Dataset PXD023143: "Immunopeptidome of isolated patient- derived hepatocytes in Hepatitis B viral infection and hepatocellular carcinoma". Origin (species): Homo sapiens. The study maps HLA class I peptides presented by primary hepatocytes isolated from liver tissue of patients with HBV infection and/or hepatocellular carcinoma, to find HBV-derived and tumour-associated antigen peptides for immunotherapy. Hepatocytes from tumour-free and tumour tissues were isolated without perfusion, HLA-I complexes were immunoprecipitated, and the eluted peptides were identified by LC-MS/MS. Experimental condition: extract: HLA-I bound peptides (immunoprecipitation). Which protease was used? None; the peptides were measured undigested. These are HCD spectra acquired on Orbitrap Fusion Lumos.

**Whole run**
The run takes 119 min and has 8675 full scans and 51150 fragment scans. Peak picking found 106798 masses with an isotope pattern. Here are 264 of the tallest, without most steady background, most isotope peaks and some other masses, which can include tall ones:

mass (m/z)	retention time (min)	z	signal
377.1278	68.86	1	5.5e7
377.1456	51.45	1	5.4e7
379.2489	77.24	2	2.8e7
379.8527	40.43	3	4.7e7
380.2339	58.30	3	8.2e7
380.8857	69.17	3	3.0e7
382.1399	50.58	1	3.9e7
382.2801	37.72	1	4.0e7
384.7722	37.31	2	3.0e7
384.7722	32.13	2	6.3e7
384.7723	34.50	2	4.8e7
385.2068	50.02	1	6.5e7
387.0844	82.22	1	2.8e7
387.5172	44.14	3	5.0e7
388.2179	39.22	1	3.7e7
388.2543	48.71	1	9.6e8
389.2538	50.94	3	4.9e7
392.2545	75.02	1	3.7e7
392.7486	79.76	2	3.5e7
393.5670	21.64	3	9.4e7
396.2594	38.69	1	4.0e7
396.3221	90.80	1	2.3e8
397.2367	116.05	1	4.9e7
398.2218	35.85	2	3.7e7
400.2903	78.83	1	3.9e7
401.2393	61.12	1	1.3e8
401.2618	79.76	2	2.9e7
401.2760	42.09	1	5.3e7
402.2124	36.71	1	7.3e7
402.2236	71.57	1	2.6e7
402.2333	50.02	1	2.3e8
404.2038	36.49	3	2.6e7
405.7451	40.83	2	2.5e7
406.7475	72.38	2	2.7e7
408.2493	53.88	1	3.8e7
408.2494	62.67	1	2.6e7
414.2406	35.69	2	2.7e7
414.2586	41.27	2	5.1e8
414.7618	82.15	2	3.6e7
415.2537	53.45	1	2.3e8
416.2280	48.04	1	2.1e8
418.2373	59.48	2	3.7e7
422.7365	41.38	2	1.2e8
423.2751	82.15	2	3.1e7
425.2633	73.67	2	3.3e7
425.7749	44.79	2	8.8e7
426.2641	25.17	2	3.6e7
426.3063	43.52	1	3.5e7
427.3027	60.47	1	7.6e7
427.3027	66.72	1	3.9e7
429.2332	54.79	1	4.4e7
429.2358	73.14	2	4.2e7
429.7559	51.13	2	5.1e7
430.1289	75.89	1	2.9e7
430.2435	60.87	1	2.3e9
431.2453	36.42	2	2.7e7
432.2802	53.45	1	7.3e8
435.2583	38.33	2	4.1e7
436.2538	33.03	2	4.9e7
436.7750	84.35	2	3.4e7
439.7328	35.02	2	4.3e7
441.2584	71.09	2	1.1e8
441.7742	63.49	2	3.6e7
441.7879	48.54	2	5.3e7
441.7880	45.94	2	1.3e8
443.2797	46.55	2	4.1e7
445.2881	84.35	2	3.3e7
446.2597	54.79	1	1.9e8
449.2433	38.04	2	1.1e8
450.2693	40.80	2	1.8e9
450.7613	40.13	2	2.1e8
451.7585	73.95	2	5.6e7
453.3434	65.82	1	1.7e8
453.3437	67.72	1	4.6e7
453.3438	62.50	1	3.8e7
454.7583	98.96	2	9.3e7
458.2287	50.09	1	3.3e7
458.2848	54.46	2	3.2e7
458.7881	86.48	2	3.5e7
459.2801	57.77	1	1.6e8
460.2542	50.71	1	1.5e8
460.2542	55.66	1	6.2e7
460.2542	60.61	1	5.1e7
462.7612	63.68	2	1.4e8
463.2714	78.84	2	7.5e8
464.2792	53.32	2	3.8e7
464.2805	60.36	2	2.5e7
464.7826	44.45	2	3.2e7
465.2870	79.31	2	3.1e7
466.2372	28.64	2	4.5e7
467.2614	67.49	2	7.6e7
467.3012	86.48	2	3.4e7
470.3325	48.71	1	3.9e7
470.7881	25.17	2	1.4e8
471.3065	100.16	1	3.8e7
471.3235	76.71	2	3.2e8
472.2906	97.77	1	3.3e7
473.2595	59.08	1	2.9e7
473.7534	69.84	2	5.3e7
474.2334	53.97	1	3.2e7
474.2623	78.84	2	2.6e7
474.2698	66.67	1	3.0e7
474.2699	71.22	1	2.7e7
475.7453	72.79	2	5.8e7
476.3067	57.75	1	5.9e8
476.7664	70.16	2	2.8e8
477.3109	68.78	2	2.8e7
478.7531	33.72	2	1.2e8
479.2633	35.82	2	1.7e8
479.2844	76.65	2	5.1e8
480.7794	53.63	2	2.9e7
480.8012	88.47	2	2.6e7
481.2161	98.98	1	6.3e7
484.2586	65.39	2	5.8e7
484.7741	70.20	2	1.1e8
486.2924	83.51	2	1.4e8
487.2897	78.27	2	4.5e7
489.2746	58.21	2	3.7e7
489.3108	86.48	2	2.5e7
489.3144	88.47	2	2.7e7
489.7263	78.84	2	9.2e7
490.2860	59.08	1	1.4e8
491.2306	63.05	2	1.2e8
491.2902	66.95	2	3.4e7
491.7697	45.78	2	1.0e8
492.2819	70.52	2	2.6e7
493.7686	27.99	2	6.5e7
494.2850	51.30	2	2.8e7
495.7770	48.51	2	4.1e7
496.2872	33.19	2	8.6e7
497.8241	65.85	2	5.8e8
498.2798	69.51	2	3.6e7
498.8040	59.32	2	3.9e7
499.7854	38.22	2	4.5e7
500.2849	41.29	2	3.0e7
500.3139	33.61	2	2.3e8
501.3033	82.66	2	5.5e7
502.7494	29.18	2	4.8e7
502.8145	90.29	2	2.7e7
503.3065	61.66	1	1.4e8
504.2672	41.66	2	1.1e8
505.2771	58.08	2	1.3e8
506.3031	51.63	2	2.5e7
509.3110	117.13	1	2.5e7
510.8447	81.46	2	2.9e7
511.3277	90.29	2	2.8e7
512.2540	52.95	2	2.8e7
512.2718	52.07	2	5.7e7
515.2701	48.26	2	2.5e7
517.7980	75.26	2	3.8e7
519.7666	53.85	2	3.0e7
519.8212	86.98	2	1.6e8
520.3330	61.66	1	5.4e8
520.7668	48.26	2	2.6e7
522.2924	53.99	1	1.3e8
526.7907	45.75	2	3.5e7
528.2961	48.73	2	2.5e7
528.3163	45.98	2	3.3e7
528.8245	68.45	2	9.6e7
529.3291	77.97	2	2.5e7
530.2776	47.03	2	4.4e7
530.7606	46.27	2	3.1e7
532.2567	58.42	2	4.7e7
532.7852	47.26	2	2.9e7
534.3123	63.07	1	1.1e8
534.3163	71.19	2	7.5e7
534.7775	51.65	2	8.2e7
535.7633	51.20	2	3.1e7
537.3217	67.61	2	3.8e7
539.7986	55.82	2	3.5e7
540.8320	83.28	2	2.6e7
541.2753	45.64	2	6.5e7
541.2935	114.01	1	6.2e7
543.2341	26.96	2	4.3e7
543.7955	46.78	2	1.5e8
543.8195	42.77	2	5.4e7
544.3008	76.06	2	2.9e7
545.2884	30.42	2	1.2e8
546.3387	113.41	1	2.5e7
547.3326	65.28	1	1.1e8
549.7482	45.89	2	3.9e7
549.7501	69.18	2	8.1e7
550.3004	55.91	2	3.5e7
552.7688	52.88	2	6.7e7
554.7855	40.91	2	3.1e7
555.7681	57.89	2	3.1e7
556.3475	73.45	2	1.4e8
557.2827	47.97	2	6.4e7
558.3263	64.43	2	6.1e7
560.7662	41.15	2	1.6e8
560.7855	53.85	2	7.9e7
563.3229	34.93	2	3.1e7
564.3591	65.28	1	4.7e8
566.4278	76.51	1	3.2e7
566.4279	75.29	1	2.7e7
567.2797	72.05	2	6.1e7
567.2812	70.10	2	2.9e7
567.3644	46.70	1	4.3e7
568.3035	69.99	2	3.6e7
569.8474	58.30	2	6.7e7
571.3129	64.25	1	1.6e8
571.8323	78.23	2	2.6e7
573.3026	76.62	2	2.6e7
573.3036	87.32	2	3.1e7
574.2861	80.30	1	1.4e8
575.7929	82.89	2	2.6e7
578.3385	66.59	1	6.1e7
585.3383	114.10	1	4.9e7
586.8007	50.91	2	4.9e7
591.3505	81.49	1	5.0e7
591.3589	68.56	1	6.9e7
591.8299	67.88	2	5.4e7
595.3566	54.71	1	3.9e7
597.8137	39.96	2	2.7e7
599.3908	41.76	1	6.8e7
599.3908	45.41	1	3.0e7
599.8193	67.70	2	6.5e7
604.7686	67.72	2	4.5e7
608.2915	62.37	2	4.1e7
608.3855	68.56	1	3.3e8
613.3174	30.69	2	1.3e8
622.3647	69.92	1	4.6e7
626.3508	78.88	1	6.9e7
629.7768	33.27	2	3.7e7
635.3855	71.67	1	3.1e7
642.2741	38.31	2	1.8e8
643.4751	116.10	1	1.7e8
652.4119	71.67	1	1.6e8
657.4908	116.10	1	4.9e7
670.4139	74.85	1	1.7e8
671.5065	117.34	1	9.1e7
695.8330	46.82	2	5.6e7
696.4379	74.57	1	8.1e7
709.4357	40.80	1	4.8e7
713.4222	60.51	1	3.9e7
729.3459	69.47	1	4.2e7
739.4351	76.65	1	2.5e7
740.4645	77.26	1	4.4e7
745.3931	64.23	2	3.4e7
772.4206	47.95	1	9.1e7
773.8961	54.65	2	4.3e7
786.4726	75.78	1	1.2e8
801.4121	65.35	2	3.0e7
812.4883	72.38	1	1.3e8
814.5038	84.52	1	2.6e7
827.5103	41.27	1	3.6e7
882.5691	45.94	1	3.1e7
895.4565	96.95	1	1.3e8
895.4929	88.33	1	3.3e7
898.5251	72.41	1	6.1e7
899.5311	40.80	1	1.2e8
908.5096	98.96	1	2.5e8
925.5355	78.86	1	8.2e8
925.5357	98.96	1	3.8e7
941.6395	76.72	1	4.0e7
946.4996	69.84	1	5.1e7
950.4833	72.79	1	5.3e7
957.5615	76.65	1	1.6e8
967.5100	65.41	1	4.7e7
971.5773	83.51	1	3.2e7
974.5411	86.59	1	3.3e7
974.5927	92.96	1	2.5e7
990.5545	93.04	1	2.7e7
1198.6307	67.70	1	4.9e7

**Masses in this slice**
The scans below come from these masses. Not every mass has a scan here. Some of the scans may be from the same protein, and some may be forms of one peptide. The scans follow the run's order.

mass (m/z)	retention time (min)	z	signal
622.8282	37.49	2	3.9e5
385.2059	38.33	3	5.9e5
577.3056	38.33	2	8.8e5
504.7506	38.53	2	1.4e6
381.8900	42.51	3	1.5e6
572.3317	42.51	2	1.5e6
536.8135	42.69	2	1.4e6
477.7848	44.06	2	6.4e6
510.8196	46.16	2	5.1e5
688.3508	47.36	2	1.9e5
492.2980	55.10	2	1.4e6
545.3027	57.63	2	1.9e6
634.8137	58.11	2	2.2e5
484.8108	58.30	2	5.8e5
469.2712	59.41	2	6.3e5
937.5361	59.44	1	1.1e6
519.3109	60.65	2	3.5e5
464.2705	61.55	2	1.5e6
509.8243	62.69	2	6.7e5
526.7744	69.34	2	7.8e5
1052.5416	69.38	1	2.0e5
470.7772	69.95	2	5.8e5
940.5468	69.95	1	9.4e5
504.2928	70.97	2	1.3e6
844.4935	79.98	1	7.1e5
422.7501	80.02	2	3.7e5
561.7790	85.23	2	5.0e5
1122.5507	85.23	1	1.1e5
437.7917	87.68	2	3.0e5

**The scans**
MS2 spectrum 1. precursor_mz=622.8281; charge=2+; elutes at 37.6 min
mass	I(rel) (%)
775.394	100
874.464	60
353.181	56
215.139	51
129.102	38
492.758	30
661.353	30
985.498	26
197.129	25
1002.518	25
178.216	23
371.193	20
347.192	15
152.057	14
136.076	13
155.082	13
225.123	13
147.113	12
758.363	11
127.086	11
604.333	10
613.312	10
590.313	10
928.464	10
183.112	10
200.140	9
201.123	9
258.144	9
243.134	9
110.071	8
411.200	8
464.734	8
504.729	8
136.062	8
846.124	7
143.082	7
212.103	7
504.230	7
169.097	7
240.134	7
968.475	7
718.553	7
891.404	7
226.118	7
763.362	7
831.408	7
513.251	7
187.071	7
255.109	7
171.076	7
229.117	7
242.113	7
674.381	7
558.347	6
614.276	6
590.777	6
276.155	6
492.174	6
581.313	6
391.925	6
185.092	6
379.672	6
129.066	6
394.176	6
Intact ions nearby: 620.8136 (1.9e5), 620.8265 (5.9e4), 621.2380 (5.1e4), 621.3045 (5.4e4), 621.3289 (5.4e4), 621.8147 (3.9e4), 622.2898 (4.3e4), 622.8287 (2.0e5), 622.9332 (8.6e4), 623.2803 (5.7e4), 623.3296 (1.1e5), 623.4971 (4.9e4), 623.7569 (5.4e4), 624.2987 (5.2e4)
Top hit: EIQVNGGTVAEK
Assignment confidence: 0.99
From: Large ribosomal subunit protein uL3 (RPL3, P39023)
What each peak is:
129.102 y1-18
147.113 y1
183.112 int TV-18
201.123 int TV
215.139 a2
225.123 b2-18
243.134 b2
258.144 y2-18
276.155 y2
347.192 y3
353.181 b3-18
371.193 b3
492.758 y10-18^2
604.333 y6
661.353 y7
758.363 y8-17
775.394 y8
874.464 y9
985.498 y10-17
1002.518 y10

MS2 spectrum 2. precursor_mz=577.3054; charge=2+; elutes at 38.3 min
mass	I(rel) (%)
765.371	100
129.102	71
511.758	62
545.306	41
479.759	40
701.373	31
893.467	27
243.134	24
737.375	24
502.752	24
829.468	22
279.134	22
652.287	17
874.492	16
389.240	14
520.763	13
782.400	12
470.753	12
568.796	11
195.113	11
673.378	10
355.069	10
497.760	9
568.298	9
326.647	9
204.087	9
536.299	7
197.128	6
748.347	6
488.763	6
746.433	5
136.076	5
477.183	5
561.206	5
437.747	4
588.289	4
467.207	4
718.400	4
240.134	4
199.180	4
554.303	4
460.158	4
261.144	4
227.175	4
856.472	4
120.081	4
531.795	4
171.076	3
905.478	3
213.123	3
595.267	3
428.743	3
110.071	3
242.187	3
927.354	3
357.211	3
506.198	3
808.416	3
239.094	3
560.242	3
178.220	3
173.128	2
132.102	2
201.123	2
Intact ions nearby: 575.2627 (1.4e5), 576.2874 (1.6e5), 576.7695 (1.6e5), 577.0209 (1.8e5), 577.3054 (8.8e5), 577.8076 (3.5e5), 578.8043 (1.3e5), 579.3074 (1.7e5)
Top hit: RYM(+15.99)QGLKEL
Assignment confidence: 0.99
From: Leucine-rich repeat flightless-interacting protein 2 (LRRFIP2, Q9Y608)
What each peak is:
132.102 y1
136.076 Imm-Y
242.187 int LK
243.134 y2-18
261.144 y2
326.647 b5^2
389.240 y3
467.207 b3
502.752 b8-18^2
511.758 b8^2
545.306 p-64^2
568.298 p-18^2
568.796 p-17^2
588.289 b5-64
595.267 b4
652.287 b5
701.373 b6-64
737.375 a6
748.347 b6-17
765.371 b6
829.468 b7-64
893.467 b7

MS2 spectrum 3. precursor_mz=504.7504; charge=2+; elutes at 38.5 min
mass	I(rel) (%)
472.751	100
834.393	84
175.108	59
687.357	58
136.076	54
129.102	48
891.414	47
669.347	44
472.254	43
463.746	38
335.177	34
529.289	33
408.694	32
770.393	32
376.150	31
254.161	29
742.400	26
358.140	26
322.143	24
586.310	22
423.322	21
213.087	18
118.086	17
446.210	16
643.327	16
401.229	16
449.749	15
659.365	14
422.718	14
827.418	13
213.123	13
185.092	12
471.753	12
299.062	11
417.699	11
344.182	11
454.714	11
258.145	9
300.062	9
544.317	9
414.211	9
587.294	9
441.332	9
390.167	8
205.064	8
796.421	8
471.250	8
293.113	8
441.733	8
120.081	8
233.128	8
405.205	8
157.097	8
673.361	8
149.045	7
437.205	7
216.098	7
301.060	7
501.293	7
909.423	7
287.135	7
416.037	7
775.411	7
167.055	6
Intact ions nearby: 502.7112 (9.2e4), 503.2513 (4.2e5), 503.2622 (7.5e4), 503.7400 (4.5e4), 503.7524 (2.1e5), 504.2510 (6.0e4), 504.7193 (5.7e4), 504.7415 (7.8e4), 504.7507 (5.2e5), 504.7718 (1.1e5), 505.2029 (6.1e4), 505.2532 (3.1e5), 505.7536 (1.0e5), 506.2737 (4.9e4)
Top hit: RPFQGTM(+15.99)GV
Assignment confidence: 0.99
From: CUB domain-containing protein 1 (CDCP1, Q9H5V8)
What each peak is:
118.086 y1
120.081 Imm-F
157.097 y2-18
175.108 y2
205.064 int M(+15.99)G
254.161 b2
258.145 y3-64
287.135 int QGT
322.143 y3
335.177 b6-18^2
344.182 b6^2
401.229 b3
408.694 b7-18^2
417.699 b7^2
437.205 b8-18^2
446.210 b8^2
472.751 p-64^2
501.293 a4
529.289 b4
586.310 b5
659.365 a6
669.347 b6-18
687.357 b6
770.393 b7-64
827.418 b8-64
834.393 b7
891.414 b8

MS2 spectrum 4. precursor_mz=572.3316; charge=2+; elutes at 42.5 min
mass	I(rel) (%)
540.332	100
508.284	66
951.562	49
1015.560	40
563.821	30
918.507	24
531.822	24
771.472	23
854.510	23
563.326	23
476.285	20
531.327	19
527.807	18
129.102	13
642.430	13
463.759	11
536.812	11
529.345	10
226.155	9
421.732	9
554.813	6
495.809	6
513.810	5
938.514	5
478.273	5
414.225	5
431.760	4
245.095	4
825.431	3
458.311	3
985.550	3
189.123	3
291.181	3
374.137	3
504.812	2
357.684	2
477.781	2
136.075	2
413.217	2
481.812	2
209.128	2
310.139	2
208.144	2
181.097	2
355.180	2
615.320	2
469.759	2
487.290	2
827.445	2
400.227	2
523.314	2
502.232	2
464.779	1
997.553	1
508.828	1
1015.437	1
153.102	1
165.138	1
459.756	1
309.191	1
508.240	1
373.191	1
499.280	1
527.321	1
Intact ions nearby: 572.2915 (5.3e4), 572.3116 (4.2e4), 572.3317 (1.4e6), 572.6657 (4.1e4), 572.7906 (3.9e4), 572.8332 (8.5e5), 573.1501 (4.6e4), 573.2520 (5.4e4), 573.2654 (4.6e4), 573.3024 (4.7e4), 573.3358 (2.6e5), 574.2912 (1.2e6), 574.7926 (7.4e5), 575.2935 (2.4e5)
Top hit: KPM(+15.99)EIARIVA
Assignment confidence: 0.99
From: Signal transducer and activator of transcription 3 (STAT3, P40763)
What each peak is:
189.123 y2
208.144 b2-18
209.128 b2-17
226.155 b2
245.095 int PM(+15.99)
309.191 b3-64
355.180 b3-18
373.191 b3
374.137 int PM(+15.99)E
413.217 b7-17^2
421.732 b7^2
458.311 y4
459.756 y8^2
469.759 b8-17^2
476.285 y9-64^2
478.273 b8^2
499.280 y9-18^2
502.232 b4
508.284 y9^2
527.807 b9^2
529.345 y5
540.332 p-64^2
563.326 p-18^2
563.821 p-17^2
615.320 b5
642.430 y6
771.472 y7
825.431 b7-17
854.510 y8-64
918.507 y8
938.514 b8-17
951.562 y9-64
997.553 y9-18
1015.560 y9

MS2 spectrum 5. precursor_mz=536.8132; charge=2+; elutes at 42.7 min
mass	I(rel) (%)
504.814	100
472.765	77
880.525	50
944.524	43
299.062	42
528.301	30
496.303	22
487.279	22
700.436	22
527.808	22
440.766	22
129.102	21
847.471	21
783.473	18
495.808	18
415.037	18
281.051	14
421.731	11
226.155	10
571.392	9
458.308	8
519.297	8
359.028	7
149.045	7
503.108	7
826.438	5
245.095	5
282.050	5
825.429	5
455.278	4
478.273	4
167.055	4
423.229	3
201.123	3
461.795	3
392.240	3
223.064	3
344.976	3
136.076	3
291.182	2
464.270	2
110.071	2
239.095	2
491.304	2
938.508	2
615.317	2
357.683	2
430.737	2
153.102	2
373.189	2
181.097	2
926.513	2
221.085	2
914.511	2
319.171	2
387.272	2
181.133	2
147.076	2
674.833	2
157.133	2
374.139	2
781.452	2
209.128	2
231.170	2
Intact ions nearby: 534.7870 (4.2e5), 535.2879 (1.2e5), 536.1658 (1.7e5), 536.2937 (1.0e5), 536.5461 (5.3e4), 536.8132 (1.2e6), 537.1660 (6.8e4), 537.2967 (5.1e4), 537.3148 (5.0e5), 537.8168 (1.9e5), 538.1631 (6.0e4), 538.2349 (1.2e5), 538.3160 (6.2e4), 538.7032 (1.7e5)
Relative to scan 4, this peptide measures about 71.04 Da lighter. Recurring here: that scan's b2, b3, b5, b7^2 and b8^2. Moved by the same mass: scan 4's y4 to 387.272 (y3 here), y5 to 458.308 (y4 here), y6 to 571.392 (y5 here), y7 to 700.436 (y6 here), y8 to 847.471 (y7 here).
Top hit: KPM(+15.99)EIARIV
Assignment confidence: 0.99
From: Signal transducer and activator of transcription 3 (STAT3, P40763)
What each peak is:
209.128 b2-17
226.155 b2
231.170 y2
373.189 b3
374.139 int PM(+15.99)E
387.272 y3
421.731 b7^2
440.766 y8-64^2
458.308 y4
472.765 y8^2
478.273 b8^2
504.814 p-64^2
527.808 p-18^2
528.301 p-17^2
571.392 y5
615.317 b5
700.436 y6
783.473 y7-64
825.429 b7-17
847.471 y7
880.525 y8-64
926.513 y8-18
938.508 b8-17
944.524 y8

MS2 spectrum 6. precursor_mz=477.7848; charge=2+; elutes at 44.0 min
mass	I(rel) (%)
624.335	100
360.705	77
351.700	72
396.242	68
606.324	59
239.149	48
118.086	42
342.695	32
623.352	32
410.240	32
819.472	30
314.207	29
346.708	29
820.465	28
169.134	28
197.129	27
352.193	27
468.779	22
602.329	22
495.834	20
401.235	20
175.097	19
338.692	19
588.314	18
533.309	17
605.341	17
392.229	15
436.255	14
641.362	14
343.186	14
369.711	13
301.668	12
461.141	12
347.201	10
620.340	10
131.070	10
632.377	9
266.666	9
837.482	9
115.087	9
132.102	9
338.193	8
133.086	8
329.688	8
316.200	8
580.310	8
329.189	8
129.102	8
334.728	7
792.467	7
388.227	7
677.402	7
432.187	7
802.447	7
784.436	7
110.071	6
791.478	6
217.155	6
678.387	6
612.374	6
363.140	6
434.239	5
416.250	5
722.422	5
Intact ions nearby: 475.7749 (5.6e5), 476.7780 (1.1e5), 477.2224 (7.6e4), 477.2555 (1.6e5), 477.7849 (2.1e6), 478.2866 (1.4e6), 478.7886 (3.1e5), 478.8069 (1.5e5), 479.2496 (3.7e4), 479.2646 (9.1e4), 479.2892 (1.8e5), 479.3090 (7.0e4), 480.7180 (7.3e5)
Top hit: QPKVSTPVV
Assignment confidence: 0.50
Runners-up: KNPITSPVV - 0.40
Another sequence also explains some of the peaks.
From: WW domain-containing adapter protein with coiled-coil (WAC, Q9BTA9), if the peptide is right
What each peak is for the leading candidate:
118.086 y1
217.155 y2
314.207 y3
360.705 b7-18^2
369.711 b7^2
410.240 b8-18^2
416.250 int KVST
436.255 b4-17
468.779 p-18^2
623.352 b6-18
624.335 b6-17
641.362 b6
819.472 b8-18
837.482 b8

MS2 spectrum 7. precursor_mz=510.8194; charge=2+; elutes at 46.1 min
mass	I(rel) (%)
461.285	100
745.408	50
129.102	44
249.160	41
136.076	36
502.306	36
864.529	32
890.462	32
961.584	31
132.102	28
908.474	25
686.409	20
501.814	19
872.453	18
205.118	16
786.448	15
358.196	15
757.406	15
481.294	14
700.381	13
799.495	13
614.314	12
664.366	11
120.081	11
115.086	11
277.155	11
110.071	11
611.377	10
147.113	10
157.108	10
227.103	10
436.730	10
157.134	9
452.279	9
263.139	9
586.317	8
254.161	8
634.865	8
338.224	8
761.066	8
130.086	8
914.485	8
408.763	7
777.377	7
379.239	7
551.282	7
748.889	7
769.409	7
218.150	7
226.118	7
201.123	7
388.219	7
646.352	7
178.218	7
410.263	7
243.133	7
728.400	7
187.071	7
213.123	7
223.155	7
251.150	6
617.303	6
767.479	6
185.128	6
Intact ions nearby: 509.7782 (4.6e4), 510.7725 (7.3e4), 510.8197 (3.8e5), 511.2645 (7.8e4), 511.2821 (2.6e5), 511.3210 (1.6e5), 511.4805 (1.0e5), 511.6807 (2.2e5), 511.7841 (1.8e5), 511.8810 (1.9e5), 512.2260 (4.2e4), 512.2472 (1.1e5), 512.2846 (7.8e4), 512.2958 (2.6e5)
Top hit: RPRPPVLSV
Assignment confidence: 0.99
From: Zinc finger and BTB domain-containing protein 21 (ZBTB21, Q9ULJ3)
What each peak is:
205.118 y2
254.161 b2
408.763 b7^2
410.263 b3
452.279 b8^2
501.814 p-18^2
502.306 p-17^2
611.377 y6
686.409 b6-17
767.479 y7
799.495 b7-17
864.529 y8
Probable second peptide in the scan: IYTKGTPEI, charge 2, m/z 511.28; its peaks: y1 132.102, b2 277.155, y3 358.196, b6 664.366, y7 745.408, b8 890.462, y8 908.474

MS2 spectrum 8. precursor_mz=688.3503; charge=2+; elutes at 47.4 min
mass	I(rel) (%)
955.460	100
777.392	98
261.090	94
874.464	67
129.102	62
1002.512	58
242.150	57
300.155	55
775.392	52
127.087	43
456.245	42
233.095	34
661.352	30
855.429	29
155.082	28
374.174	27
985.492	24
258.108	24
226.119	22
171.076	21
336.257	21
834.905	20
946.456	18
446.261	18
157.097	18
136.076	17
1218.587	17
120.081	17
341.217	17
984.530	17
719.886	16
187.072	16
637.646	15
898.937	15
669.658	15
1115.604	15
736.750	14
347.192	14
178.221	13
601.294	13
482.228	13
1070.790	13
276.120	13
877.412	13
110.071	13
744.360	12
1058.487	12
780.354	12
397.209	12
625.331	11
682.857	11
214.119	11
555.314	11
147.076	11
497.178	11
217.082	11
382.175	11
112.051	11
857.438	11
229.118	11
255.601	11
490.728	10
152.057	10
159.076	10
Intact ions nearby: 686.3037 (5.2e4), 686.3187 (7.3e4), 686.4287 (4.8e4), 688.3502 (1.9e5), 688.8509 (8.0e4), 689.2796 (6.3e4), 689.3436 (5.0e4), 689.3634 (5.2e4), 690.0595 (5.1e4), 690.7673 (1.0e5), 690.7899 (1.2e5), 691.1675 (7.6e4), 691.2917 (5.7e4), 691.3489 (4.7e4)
Relative to scan 1, the neutral mass is about 131.04 Da heavier. The peaks in common include scan 1's y3, y7, y8, y9 and y10. Moved by the same mass: scan 1's b2 to 374.174 (b3 here).
Top hit: MEIQVNGGTVAEK
Assignment confidence: 0.99
From: Large ribosomal subunit protein uL3 (RPL3, P39023)
What each peak is:
129.102 y1-18
233.095 a2
261.090 b2
300.155 int VAE
341.217 int IQV
347.192 y3
374.174 b3
446.261 y4
601.294 b5
661.352 y7
775.392 y8
857.438 y9-17
874.464 y9
985.492 y10-17
1002.512 y10
1115.604 y11

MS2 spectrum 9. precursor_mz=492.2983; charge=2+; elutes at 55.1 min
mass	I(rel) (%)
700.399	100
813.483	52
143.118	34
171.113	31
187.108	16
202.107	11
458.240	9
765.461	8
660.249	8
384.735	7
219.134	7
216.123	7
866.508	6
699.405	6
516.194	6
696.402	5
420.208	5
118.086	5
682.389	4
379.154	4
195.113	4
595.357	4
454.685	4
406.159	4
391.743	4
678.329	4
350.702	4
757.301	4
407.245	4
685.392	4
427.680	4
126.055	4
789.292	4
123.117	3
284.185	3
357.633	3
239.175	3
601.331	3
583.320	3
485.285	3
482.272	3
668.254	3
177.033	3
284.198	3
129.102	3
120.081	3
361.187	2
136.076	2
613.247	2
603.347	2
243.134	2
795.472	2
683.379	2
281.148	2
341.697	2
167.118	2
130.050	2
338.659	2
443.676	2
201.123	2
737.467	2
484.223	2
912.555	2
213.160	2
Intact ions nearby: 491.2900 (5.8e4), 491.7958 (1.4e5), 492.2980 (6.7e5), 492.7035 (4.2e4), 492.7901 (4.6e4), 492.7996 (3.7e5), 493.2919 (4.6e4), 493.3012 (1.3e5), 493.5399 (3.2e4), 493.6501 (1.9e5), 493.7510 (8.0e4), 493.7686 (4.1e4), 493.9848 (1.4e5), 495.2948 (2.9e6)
Top hit: AVLPRVETV
Assignment confidence: 0.99
From: cGMP-dependent 3',5'-cyclic phosphodiesterase (PDE2A, O00408)
What each peak is:
118.086 y1
143.118 a2
171.113 b2
201.123 y2-18
213.160 int VL
219.134 y2
284.198 b3
341.697 y6-18^2
350.702 y6^2
407.245 y7^2
482.272 int PRVE
583.320 int PRVET
603.347 y5
682.389 y6-18
683.379 y6-17
700.399 y6
737.467 a7
765.461 b7
795.472 y7-18
813.483 y7
866.508 b8
912.555 y8

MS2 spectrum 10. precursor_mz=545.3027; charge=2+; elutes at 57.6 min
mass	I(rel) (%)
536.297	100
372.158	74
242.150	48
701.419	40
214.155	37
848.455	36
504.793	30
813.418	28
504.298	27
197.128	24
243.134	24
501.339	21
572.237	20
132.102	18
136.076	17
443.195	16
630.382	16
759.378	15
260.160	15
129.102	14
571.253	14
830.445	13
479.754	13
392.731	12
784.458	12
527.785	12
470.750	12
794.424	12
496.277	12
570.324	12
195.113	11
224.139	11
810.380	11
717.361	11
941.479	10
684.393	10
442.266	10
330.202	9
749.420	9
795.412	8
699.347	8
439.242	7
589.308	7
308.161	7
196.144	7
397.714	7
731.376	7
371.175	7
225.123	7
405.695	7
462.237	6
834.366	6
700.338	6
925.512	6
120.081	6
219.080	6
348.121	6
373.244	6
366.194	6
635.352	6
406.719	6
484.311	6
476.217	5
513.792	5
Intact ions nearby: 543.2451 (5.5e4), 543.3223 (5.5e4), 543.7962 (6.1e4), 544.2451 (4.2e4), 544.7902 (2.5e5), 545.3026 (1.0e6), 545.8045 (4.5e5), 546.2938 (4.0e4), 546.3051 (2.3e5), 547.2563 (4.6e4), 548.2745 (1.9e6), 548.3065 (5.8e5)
Top hit: QLM(+15.99)AEKLQL
Assignment confidence: 0.99
From: Myosin-9 (MYH9, P35579)
What each peak is:
132.102 y1
214.155 a2
219.080 int M(+15.99)A
224.139 b2-18
225.123 b2-17
242.150 b2
243.134 y2-17
260.160 y2
348.121 int M(+15.99)AE
371.175 b3-18
372.158 b3-17
373.244 y3
406.719 b7-18^2
442.266 int AEKL
443.195 b4-17
470.750 b8-18^2
476.217 int M(+15.99)AEK
479.754 b8^2
484.311 y4-17
501.339 y4
536.297 p-18^2
571.253 b5-18
572.237 b5-17
630.382 y5
684.393 y6-17
699.347 b6-18
700.338 b6-17
701.419 y6
717.361 b6
784.458 y7-64
813.418 b7-17
830.445 b7
848.455 y7
941.479 b8-17

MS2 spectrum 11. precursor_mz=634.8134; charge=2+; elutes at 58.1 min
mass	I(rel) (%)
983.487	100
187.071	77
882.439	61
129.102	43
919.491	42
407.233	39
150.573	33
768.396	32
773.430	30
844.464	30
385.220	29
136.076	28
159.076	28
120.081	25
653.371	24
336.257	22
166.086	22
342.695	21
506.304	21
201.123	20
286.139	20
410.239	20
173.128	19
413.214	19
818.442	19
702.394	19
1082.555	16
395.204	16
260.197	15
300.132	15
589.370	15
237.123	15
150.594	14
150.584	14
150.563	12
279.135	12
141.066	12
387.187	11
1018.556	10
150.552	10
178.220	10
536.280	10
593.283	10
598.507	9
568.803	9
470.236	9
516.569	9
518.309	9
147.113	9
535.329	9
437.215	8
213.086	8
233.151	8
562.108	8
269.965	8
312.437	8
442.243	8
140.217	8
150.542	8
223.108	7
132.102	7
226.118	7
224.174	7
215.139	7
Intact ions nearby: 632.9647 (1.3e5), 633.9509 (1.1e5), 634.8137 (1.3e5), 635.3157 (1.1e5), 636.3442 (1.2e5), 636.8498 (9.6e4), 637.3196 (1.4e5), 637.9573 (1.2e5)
Top hit: GEVTNDFVM(+15.99)LK
Assignment confidence: 0.99
From: Large ribosomal subunit protein uL3 (RPL3, P39023)
What each peak is:
120.081 Imm-F
129.102 y1-18
147.113 y1
159.076 a2
187.071 b2
260.197 y2
286.139 b3
387.187 b4
407.233 y3
506.304 y4
589.370 y5-64
653.371 y5
768.396 y6
818.442 y7-64
882.439 y7
919.491 y8-64
983.487 y8
1018.556 y9-64
1082.555 y9

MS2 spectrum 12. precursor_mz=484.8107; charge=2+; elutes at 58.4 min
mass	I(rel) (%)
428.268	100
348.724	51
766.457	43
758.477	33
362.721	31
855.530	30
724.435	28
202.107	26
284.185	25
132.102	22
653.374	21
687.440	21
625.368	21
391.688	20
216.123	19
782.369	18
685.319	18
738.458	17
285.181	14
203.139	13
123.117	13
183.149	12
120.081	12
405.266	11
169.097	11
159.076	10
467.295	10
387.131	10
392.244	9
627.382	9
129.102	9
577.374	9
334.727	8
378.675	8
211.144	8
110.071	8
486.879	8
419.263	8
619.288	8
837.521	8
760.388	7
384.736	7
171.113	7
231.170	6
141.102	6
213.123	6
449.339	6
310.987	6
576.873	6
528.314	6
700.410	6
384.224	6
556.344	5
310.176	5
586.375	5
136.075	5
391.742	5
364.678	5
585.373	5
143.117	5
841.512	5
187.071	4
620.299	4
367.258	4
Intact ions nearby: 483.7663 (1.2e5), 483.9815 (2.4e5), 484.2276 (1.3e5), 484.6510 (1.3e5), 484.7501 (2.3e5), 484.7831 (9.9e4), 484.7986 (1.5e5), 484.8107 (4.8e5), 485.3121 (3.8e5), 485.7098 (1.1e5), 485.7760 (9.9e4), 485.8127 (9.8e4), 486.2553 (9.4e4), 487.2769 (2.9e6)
Top hit: IPASKAGLVI
Assignment confidence: 0.95
From: Far upstream element-binding protein 1 (FUBP1, Q96AE4)
What each peak is:
132.102 y1
183.149 a2
211.144 b2
231.170 y2
384.224 int PASK
419.263 b9^2
428.268 y9^2
625.368 b7
687.440 y7
738.458 b8
758.477 y8
837.521 b9
855.530 y9

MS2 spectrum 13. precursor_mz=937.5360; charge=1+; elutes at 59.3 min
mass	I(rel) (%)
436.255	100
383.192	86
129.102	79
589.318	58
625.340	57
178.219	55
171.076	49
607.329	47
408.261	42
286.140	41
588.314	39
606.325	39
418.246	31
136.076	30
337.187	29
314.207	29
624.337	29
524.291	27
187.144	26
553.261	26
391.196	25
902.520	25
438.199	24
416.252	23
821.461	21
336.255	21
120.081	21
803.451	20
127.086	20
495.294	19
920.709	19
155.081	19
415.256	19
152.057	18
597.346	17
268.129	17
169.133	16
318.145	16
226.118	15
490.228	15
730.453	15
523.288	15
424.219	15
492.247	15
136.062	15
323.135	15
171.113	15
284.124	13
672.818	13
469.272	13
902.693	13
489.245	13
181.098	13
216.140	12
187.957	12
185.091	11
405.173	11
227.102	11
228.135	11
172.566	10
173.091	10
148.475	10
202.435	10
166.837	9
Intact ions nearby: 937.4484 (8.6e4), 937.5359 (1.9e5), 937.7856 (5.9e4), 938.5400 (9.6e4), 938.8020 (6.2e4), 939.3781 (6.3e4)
Top hit: (-17.03)-QPKVSTPVV
Assignment confidence: 0.99
From: WW domain-containing adapter protein with coiled-coil (WAC, Q9BTA9)
What each peak is:
181.098 a2
314.207 y3
337.187 b3
408.261 a4
415.256 y4
418.246 b4-18
436.255 b4
495.294 a5
523.288 b5
606.325 b6-18
624.337 b6

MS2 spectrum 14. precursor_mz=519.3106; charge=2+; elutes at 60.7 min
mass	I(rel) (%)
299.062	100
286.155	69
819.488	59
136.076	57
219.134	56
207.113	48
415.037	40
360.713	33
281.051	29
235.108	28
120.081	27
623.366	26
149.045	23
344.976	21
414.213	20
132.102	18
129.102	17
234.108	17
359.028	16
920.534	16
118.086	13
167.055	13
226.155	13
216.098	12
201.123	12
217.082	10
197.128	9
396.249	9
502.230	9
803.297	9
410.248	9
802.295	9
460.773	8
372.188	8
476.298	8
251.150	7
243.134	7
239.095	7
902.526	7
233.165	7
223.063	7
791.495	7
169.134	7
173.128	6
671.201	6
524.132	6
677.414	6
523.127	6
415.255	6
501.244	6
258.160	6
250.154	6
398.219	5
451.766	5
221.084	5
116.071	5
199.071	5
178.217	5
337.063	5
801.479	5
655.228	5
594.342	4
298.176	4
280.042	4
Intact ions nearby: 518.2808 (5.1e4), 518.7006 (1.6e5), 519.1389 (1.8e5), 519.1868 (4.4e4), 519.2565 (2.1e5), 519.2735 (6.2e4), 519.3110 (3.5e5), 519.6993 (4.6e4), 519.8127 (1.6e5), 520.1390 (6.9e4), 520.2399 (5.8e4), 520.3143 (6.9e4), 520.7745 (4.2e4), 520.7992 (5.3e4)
Top hit: KPHLFPVTV
Assignment confidence: 0.99
From: Choline/ethanolamine transporter FLVCR2 (FLVCR2, Q9UPI3)
What each peak is:
118.086 y1
120.081 Imm-F
201.123 y2-18
219.134 y2
226.155 b2
298.176 int PVT
360.713 b6^2
398.219 int HLF
410.248 b7^2
415.255 y4
451.766 b8-18^2
460.773 b8^2
476.298 b4
623.366 b5
791.495 a7
801.479 b7-18
819.488 b7
902.526 b8-18
920.534 b8

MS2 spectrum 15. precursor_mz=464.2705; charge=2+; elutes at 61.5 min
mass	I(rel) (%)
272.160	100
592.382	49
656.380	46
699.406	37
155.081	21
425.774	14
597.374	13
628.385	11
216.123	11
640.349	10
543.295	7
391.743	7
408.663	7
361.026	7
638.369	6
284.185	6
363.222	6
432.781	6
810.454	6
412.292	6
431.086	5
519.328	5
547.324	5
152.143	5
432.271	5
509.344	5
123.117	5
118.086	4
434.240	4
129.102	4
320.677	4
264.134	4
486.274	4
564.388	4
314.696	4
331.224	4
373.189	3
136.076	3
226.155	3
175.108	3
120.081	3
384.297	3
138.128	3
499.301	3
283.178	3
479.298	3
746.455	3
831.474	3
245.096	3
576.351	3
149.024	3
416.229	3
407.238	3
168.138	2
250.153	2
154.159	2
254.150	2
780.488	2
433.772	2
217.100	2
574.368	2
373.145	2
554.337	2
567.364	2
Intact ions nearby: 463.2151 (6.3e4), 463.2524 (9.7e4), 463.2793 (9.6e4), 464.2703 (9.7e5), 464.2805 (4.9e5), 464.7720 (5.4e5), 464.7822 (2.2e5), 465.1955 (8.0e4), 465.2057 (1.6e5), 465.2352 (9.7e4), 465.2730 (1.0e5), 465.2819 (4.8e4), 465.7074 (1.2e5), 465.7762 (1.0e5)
Top hit: M(+15.99)PKIGIPGV
Assignment confidence: 0.99
From: Neuroblast differentiation-associated protein AHNAK (AHNAK, Q09666)
What each peak is:
118.086 y1
175.108 y2
217.100 a2
245.096 b2
254.150 y3-18
272.160 y3
373.189 b3
412.292 int KIGI
432.271 p-64^2
479.298 b5-64
486.274 b4
509.344 int PKIGI
543.295 b5
592.382 b6-64
628.385 a6
638.369 b6-18
656.380 b6
746.455 b8-64
810.454 b8

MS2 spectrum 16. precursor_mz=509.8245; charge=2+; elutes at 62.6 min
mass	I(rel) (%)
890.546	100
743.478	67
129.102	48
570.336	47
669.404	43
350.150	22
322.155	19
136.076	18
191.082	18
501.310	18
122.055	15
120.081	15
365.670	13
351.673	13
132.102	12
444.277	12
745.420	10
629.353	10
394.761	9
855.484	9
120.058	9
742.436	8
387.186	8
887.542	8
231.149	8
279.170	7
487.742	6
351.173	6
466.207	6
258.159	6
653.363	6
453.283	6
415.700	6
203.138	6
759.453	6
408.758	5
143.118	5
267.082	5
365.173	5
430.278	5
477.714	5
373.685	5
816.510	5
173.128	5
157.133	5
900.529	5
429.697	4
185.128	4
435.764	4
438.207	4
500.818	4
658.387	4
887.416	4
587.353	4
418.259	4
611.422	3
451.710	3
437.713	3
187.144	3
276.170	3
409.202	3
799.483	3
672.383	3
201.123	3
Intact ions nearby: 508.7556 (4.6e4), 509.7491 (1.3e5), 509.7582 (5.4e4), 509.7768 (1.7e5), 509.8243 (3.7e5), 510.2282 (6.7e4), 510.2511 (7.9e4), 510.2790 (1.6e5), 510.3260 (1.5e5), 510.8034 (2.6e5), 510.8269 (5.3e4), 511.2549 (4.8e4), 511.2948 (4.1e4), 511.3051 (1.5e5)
Top hit: KFGLRTIAL
Assignment confidence: 0.99
From: Choline/ethanolamine transporter FLVCR2 (FLVCR2, Q9UPI3)
What each peak is:
120.081 Imm-F
132.102 y1
185.128 y2-18
203.138 y2
258.159 b2-18
276.170 b2
408.758 b7^2
435.764 b8-17^2
444.277 b8^2
500.818 p-18^2
501.310 p-17^2
743.478 y7
799.483 b7-17
816.510 b7
887.542 b8
890.546 y8

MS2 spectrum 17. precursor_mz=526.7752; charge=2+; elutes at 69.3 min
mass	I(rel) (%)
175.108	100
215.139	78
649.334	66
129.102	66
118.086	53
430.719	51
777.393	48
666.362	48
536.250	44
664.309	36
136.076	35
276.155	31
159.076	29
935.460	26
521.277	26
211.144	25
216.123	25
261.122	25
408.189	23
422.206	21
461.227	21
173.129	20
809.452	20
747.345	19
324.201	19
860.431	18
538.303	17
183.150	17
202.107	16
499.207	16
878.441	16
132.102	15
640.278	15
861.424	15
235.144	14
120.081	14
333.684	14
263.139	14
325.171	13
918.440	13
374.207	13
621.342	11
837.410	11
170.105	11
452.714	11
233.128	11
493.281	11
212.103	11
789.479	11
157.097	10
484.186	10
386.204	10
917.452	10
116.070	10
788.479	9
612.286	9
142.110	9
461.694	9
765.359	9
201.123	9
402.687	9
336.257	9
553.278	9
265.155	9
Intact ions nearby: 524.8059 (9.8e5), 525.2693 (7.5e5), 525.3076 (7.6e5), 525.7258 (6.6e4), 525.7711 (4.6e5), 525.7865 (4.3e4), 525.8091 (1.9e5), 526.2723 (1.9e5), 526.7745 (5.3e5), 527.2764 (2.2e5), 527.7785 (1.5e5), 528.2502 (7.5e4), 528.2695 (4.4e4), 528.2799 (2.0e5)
Top hit: IPYFQQTGV
Assignment confidence: 0.98
From: Phosphoglucomutase-1 (PGM1, P36871)
What each peak is:
118.086 y1
120.081 Imm-F
136.076 Imm-Y
157.097 y2-18
175.108 y2
183.150 a2
211.144 b2
276.155 y3
374.207 b3
386.204 y4-18
408.189 int PYF
493.281 a4
521.277 b4
536.250 int PYFQ
621.342 a5
649.334 b5
664.309 int PYFQQ
765.359 int PYFQQT
777.393 b6
860.431 b7-18
878.441 b7
917.452 b8-18
918.440 b8-17
935.460 b8

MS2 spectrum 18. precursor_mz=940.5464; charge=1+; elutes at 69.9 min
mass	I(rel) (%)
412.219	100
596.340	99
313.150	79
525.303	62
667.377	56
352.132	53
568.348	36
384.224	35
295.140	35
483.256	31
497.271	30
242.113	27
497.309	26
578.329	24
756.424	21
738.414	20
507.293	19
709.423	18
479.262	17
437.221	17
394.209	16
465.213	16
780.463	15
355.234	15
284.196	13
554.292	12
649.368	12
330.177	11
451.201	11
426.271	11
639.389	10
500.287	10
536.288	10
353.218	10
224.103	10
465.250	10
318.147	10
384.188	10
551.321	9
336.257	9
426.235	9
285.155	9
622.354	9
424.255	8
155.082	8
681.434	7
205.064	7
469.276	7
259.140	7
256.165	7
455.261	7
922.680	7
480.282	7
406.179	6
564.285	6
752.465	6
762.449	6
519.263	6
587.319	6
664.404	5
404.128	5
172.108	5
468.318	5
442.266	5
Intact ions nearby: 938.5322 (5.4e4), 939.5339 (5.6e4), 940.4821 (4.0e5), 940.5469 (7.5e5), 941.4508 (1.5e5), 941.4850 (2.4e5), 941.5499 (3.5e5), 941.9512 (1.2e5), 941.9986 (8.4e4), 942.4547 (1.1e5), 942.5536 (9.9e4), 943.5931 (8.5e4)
Top hit: ALPGSAVLAAA
Assignment confidence: 0.99
From: RELT-like protein 1 (RELL1, Q8IUW5)
What each peak is:
224.103 int PGS-18
242.113 int PGS
256.165 int LAA
284.196 int AVL
313.150 int PGSA
355.234 int AVLA
412.219 int PGSAV
426.235 b5
469.276 a6
479.262 b6-18
497.271 b6
525.303 int PGSAVL
568.348 a7
578.329 b7-18
596.340 b7
709.423 b8
738.414 y9-18
752.465 a9
756.424 y9
762.449 b9-18
780.463 b9

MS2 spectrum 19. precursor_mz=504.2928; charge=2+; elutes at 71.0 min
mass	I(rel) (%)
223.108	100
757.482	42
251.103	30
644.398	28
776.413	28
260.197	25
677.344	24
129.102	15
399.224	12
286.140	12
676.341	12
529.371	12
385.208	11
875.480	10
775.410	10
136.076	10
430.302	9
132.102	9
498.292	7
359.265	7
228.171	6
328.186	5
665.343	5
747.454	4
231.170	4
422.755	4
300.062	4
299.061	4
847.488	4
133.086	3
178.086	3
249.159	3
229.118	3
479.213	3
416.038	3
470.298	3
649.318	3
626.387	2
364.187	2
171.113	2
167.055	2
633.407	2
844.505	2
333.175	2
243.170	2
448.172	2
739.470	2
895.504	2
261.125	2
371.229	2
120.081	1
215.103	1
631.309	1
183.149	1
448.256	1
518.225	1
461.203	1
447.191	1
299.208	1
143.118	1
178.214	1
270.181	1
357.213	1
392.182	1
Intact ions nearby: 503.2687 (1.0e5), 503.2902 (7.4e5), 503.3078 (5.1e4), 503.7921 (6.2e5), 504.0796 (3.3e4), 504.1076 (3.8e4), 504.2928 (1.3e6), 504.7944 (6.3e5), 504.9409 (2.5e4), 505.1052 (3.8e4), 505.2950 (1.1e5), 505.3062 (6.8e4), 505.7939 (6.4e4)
Top hit: SYIDVAVKL
Assignment confidence: 0.99
From: Thioredoxin domain-containing protein 16 (TXNDC16, Q9P2K2)
What each peak is:
132.102 y1
136.076 Imm-Y
143.118 int VA-28
171.113 int VA
215.103 int DV
223.108 a2
228.171 int VK
229.118 int ID
243.170 y2-17
251.103 b2
260.197 y2
270.181 int VAV
286.140 int DVA
299.208 int AVK
328.186 int IDV
359.265 y3
364.187 b3
385.208 int DVAV
392.182 int YID
399.224 int IDVA
430.302 y4
461.203 b4-18
479.213 b4
529.371 y5
626.387 y6-18
631.309 b6-18
644.398 y6
649.318 b6
739.470 y7-18
757.482 y7

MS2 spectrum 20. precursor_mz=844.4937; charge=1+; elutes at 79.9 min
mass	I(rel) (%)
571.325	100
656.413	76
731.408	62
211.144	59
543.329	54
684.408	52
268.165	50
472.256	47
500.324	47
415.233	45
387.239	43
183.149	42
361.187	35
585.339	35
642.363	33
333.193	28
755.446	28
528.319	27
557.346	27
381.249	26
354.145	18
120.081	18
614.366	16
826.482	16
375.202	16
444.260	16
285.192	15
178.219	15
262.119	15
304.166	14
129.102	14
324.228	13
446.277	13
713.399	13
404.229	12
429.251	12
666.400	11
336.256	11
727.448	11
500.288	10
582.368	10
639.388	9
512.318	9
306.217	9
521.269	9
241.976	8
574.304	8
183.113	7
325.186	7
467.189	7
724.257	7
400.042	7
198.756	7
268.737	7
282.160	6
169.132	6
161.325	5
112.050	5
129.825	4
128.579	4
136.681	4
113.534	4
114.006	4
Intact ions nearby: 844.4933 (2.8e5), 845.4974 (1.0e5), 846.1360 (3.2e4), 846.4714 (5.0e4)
Top hit: IPLGFGVAA
Assignment confidence: 0.99
From: 60S ribosome subunit biogenesis protein NIP7 homolog (NIP7, Q9Y221)
What each peak is:
120.081 Imm-F
183.149 a2
211.144 b2
262.119 int GFG
268.165 int PLG
304.166 int FGV
324.228 b3
361.187 int GFGV
375.202 int LGFG
381.249 b4
415.233 int PLGF
472.256 int PLGFG
500.324 a5
521.269 y6
528.319 b5
557.346 a6
571.325 int PLGFGV
585.339 b6
656.413 a7
666.400 b7-18
684.408 b7
727.448 a8
731.408 y8
755.446 b8
826.482 p-18

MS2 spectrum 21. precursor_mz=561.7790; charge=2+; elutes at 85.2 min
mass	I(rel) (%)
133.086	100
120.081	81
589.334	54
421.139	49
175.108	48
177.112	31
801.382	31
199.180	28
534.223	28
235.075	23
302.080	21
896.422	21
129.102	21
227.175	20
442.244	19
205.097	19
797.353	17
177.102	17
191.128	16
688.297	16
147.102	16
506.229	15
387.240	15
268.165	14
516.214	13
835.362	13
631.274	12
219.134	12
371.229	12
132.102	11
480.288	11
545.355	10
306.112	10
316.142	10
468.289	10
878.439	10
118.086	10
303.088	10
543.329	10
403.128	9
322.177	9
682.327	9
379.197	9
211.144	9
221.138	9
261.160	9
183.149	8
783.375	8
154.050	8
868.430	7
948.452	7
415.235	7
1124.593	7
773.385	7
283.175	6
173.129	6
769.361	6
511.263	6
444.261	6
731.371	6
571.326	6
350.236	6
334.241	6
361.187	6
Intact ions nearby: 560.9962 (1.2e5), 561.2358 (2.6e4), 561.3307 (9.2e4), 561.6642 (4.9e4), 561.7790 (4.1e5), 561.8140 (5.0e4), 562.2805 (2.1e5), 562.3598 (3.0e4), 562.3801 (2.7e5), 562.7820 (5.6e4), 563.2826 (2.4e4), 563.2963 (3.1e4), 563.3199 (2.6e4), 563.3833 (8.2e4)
Top hit: SM(+15.99)ADIPLGFGV
Assignment confidence: 0.99
From: 60S ribosome subunit biogenesis protein NIP7 homolog (NIP7, Q9Y221)
What each peak is:
118.086 y1
120.081 Imm-F
175.108 y2
235.075 b2
268.165 int PLG
306.112 b3
322.177 y3
361.187 y4-18
379.197 y4
403.128 b4-18
415.235 int PLGF
421.139 b4
506.229 a5
516.214 b5-18
534.223 b5
589.334 y6
631.274 b6
773.385 a8
783.375 b8-18
801.382 b8
948.452 b9

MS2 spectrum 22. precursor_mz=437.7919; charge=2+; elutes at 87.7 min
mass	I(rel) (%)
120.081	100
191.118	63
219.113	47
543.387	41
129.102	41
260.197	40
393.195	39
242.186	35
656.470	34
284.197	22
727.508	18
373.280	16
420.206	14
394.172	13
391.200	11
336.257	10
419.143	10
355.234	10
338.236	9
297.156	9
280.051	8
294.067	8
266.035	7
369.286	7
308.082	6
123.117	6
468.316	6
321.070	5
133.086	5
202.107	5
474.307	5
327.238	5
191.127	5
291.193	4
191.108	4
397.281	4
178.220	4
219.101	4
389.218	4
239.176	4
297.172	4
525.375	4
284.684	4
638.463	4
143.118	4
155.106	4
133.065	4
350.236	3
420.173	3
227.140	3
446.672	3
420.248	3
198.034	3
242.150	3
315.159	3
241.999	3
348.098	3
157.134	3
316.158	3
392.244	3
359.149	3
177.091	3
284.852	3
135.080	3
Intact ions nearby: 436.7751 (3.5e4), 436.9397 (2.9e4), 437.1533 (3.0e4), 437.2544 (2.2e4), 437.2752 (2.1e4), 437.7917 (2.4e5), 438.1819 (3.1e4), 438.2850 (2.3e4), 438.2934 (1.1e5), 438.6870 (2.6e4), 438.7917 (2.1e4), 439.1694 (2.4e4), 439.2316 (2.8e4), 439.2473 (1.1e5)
Top hit: FALGILKI
Assignment confidence: 0.99
From: N-alpha-acetyltransferase 35, NatC auxiliary subunit (NAA35, Q5VZE5)
What each peak is:
120.081 Imm-F
191.118 a2
219.113 b2
242.150 int ALG
242.186 y2-18
260.197 y2
284.197 int LGI
355.234 int ALGI
373.280 y3
389.218 b4
397.281 int LGIL
543.387 y5
656.470 y6
727.508 y7

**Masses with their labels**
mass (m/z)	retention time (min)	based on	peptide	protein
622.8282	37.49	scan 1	EIQVNGGTVAEK	RPL3
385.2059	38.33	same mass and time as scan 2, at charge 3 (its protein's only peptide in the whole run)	RYM(+15.99)QGLKEL	LRRFIP2 (rests on one peptide)
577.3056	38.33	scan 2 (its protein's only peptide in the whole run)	RYM(+15.99)QGLKEL	LRRFIP2 (rests on one peptide)
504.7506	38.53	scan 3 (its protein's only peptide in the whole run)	RPFQGTM(+15.99)GV	CDCP1 (rests on one peptide)
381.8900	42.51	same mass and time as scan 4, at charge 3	KPM(+15.99)EIARIVA	STAT3
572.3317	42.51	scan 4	KPM(+15.99)EIARIVA	STAT3
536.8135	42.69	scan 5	KPM(+15.99)EIARIV	STAT3
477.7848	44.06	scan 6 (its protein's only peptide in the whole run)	QPKVSTPVV (only a guess)	WAC, if the peptide is right (rests on one peptide)
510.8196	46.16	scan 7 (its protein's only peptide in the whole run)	RPRPPVLSV	ZBTB21 (rests on one peptide)
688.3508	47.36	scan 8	MEIQVNGGTVAEK	RPL3
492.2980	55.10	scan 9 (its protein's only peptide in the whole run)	AVLPRVETV	PDE2A (rests on one peptide)
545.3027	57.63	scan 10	QLM(+15.99)AEKLQL	MYH9
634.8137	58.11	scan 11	GEVTNDFVM(+15.99)LK	RPL3
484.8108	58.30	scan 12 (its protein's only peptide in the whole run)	IPASKAGLVI	FUBP1 (rests on one peptide)
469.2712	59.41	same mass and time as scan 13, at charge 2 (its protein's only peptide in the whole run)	(-17.03)-QPKVSTPVV	WAC (rests on one peptide)
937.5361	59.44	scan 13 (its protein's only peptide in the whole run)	(-17.03)-QPKVSTPVV	WAC (rests on one peptide)
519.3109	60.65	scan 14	KPHLFPVTV	FLVCR2
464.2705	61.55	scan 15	M(+15.99)PKIGIPGV	AHNAK
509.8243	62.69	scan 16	KFGLRTIAL	FLVCR2
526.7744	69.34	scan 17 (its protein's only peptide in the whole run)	IPYFQQTGV	PGM1 (rests on one peptide)
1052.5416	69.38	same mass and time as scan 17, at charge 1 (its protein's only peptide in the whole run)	IPYFQQTGV	PGM1 (rests on one peptide)
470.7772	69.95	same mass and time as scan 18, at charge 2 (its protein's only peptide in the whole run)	ALPGSAVLAAA	RELL1 (rests on one peptide)
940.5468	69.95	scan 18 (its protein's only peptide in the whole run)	ALPGSAVLAAA	RELL1 (rests on one peptide)
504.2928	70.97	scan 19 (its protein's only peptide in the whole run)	SYIDVAVKL	TXNDC16 (rests on one peptide)
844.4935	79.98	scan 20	IPLGFGVAA	NIP7
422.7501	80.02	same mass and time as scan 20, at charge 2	IPLGFGVAA	NIP7
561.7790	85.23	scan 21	SM(+15.99)ADIPLGFGV	NIP7
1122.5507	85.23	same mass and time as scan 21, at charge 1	SM(+15.99)ADIPLGFGV	NIP7
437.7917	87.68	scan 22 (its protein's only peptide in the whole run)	FALGILKI	NAA35 (rests on one peptide)

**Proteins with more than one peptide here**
- Scans 1, 8 and 11: 3 peptides of Large ribosomal subunit protein uL3 (RPL3, P39023). These scans cover residues 181-193 and 324-334 of its 403 residues.
- Scans 4 and 5: 2 peptides of Signal transducer and activator of transcription 3 (STAT3, P40763). These scans cover residues 97-106 of its 770 residues.
- Scans 14 and 16: 2 peptides of Choline/ethanolamine transporter FLVCR2 (FLVCR2, Q9UPI3). These scans cover residues 147-155 and 173-181 of its 526 residues.
- Scans 20 and 21: 2 peptides of 60S ribosome subunit biogenesis protein NIP7 homolog (NIP7, Q9Y221). These scans cover residues 135-147 of its 180 residues.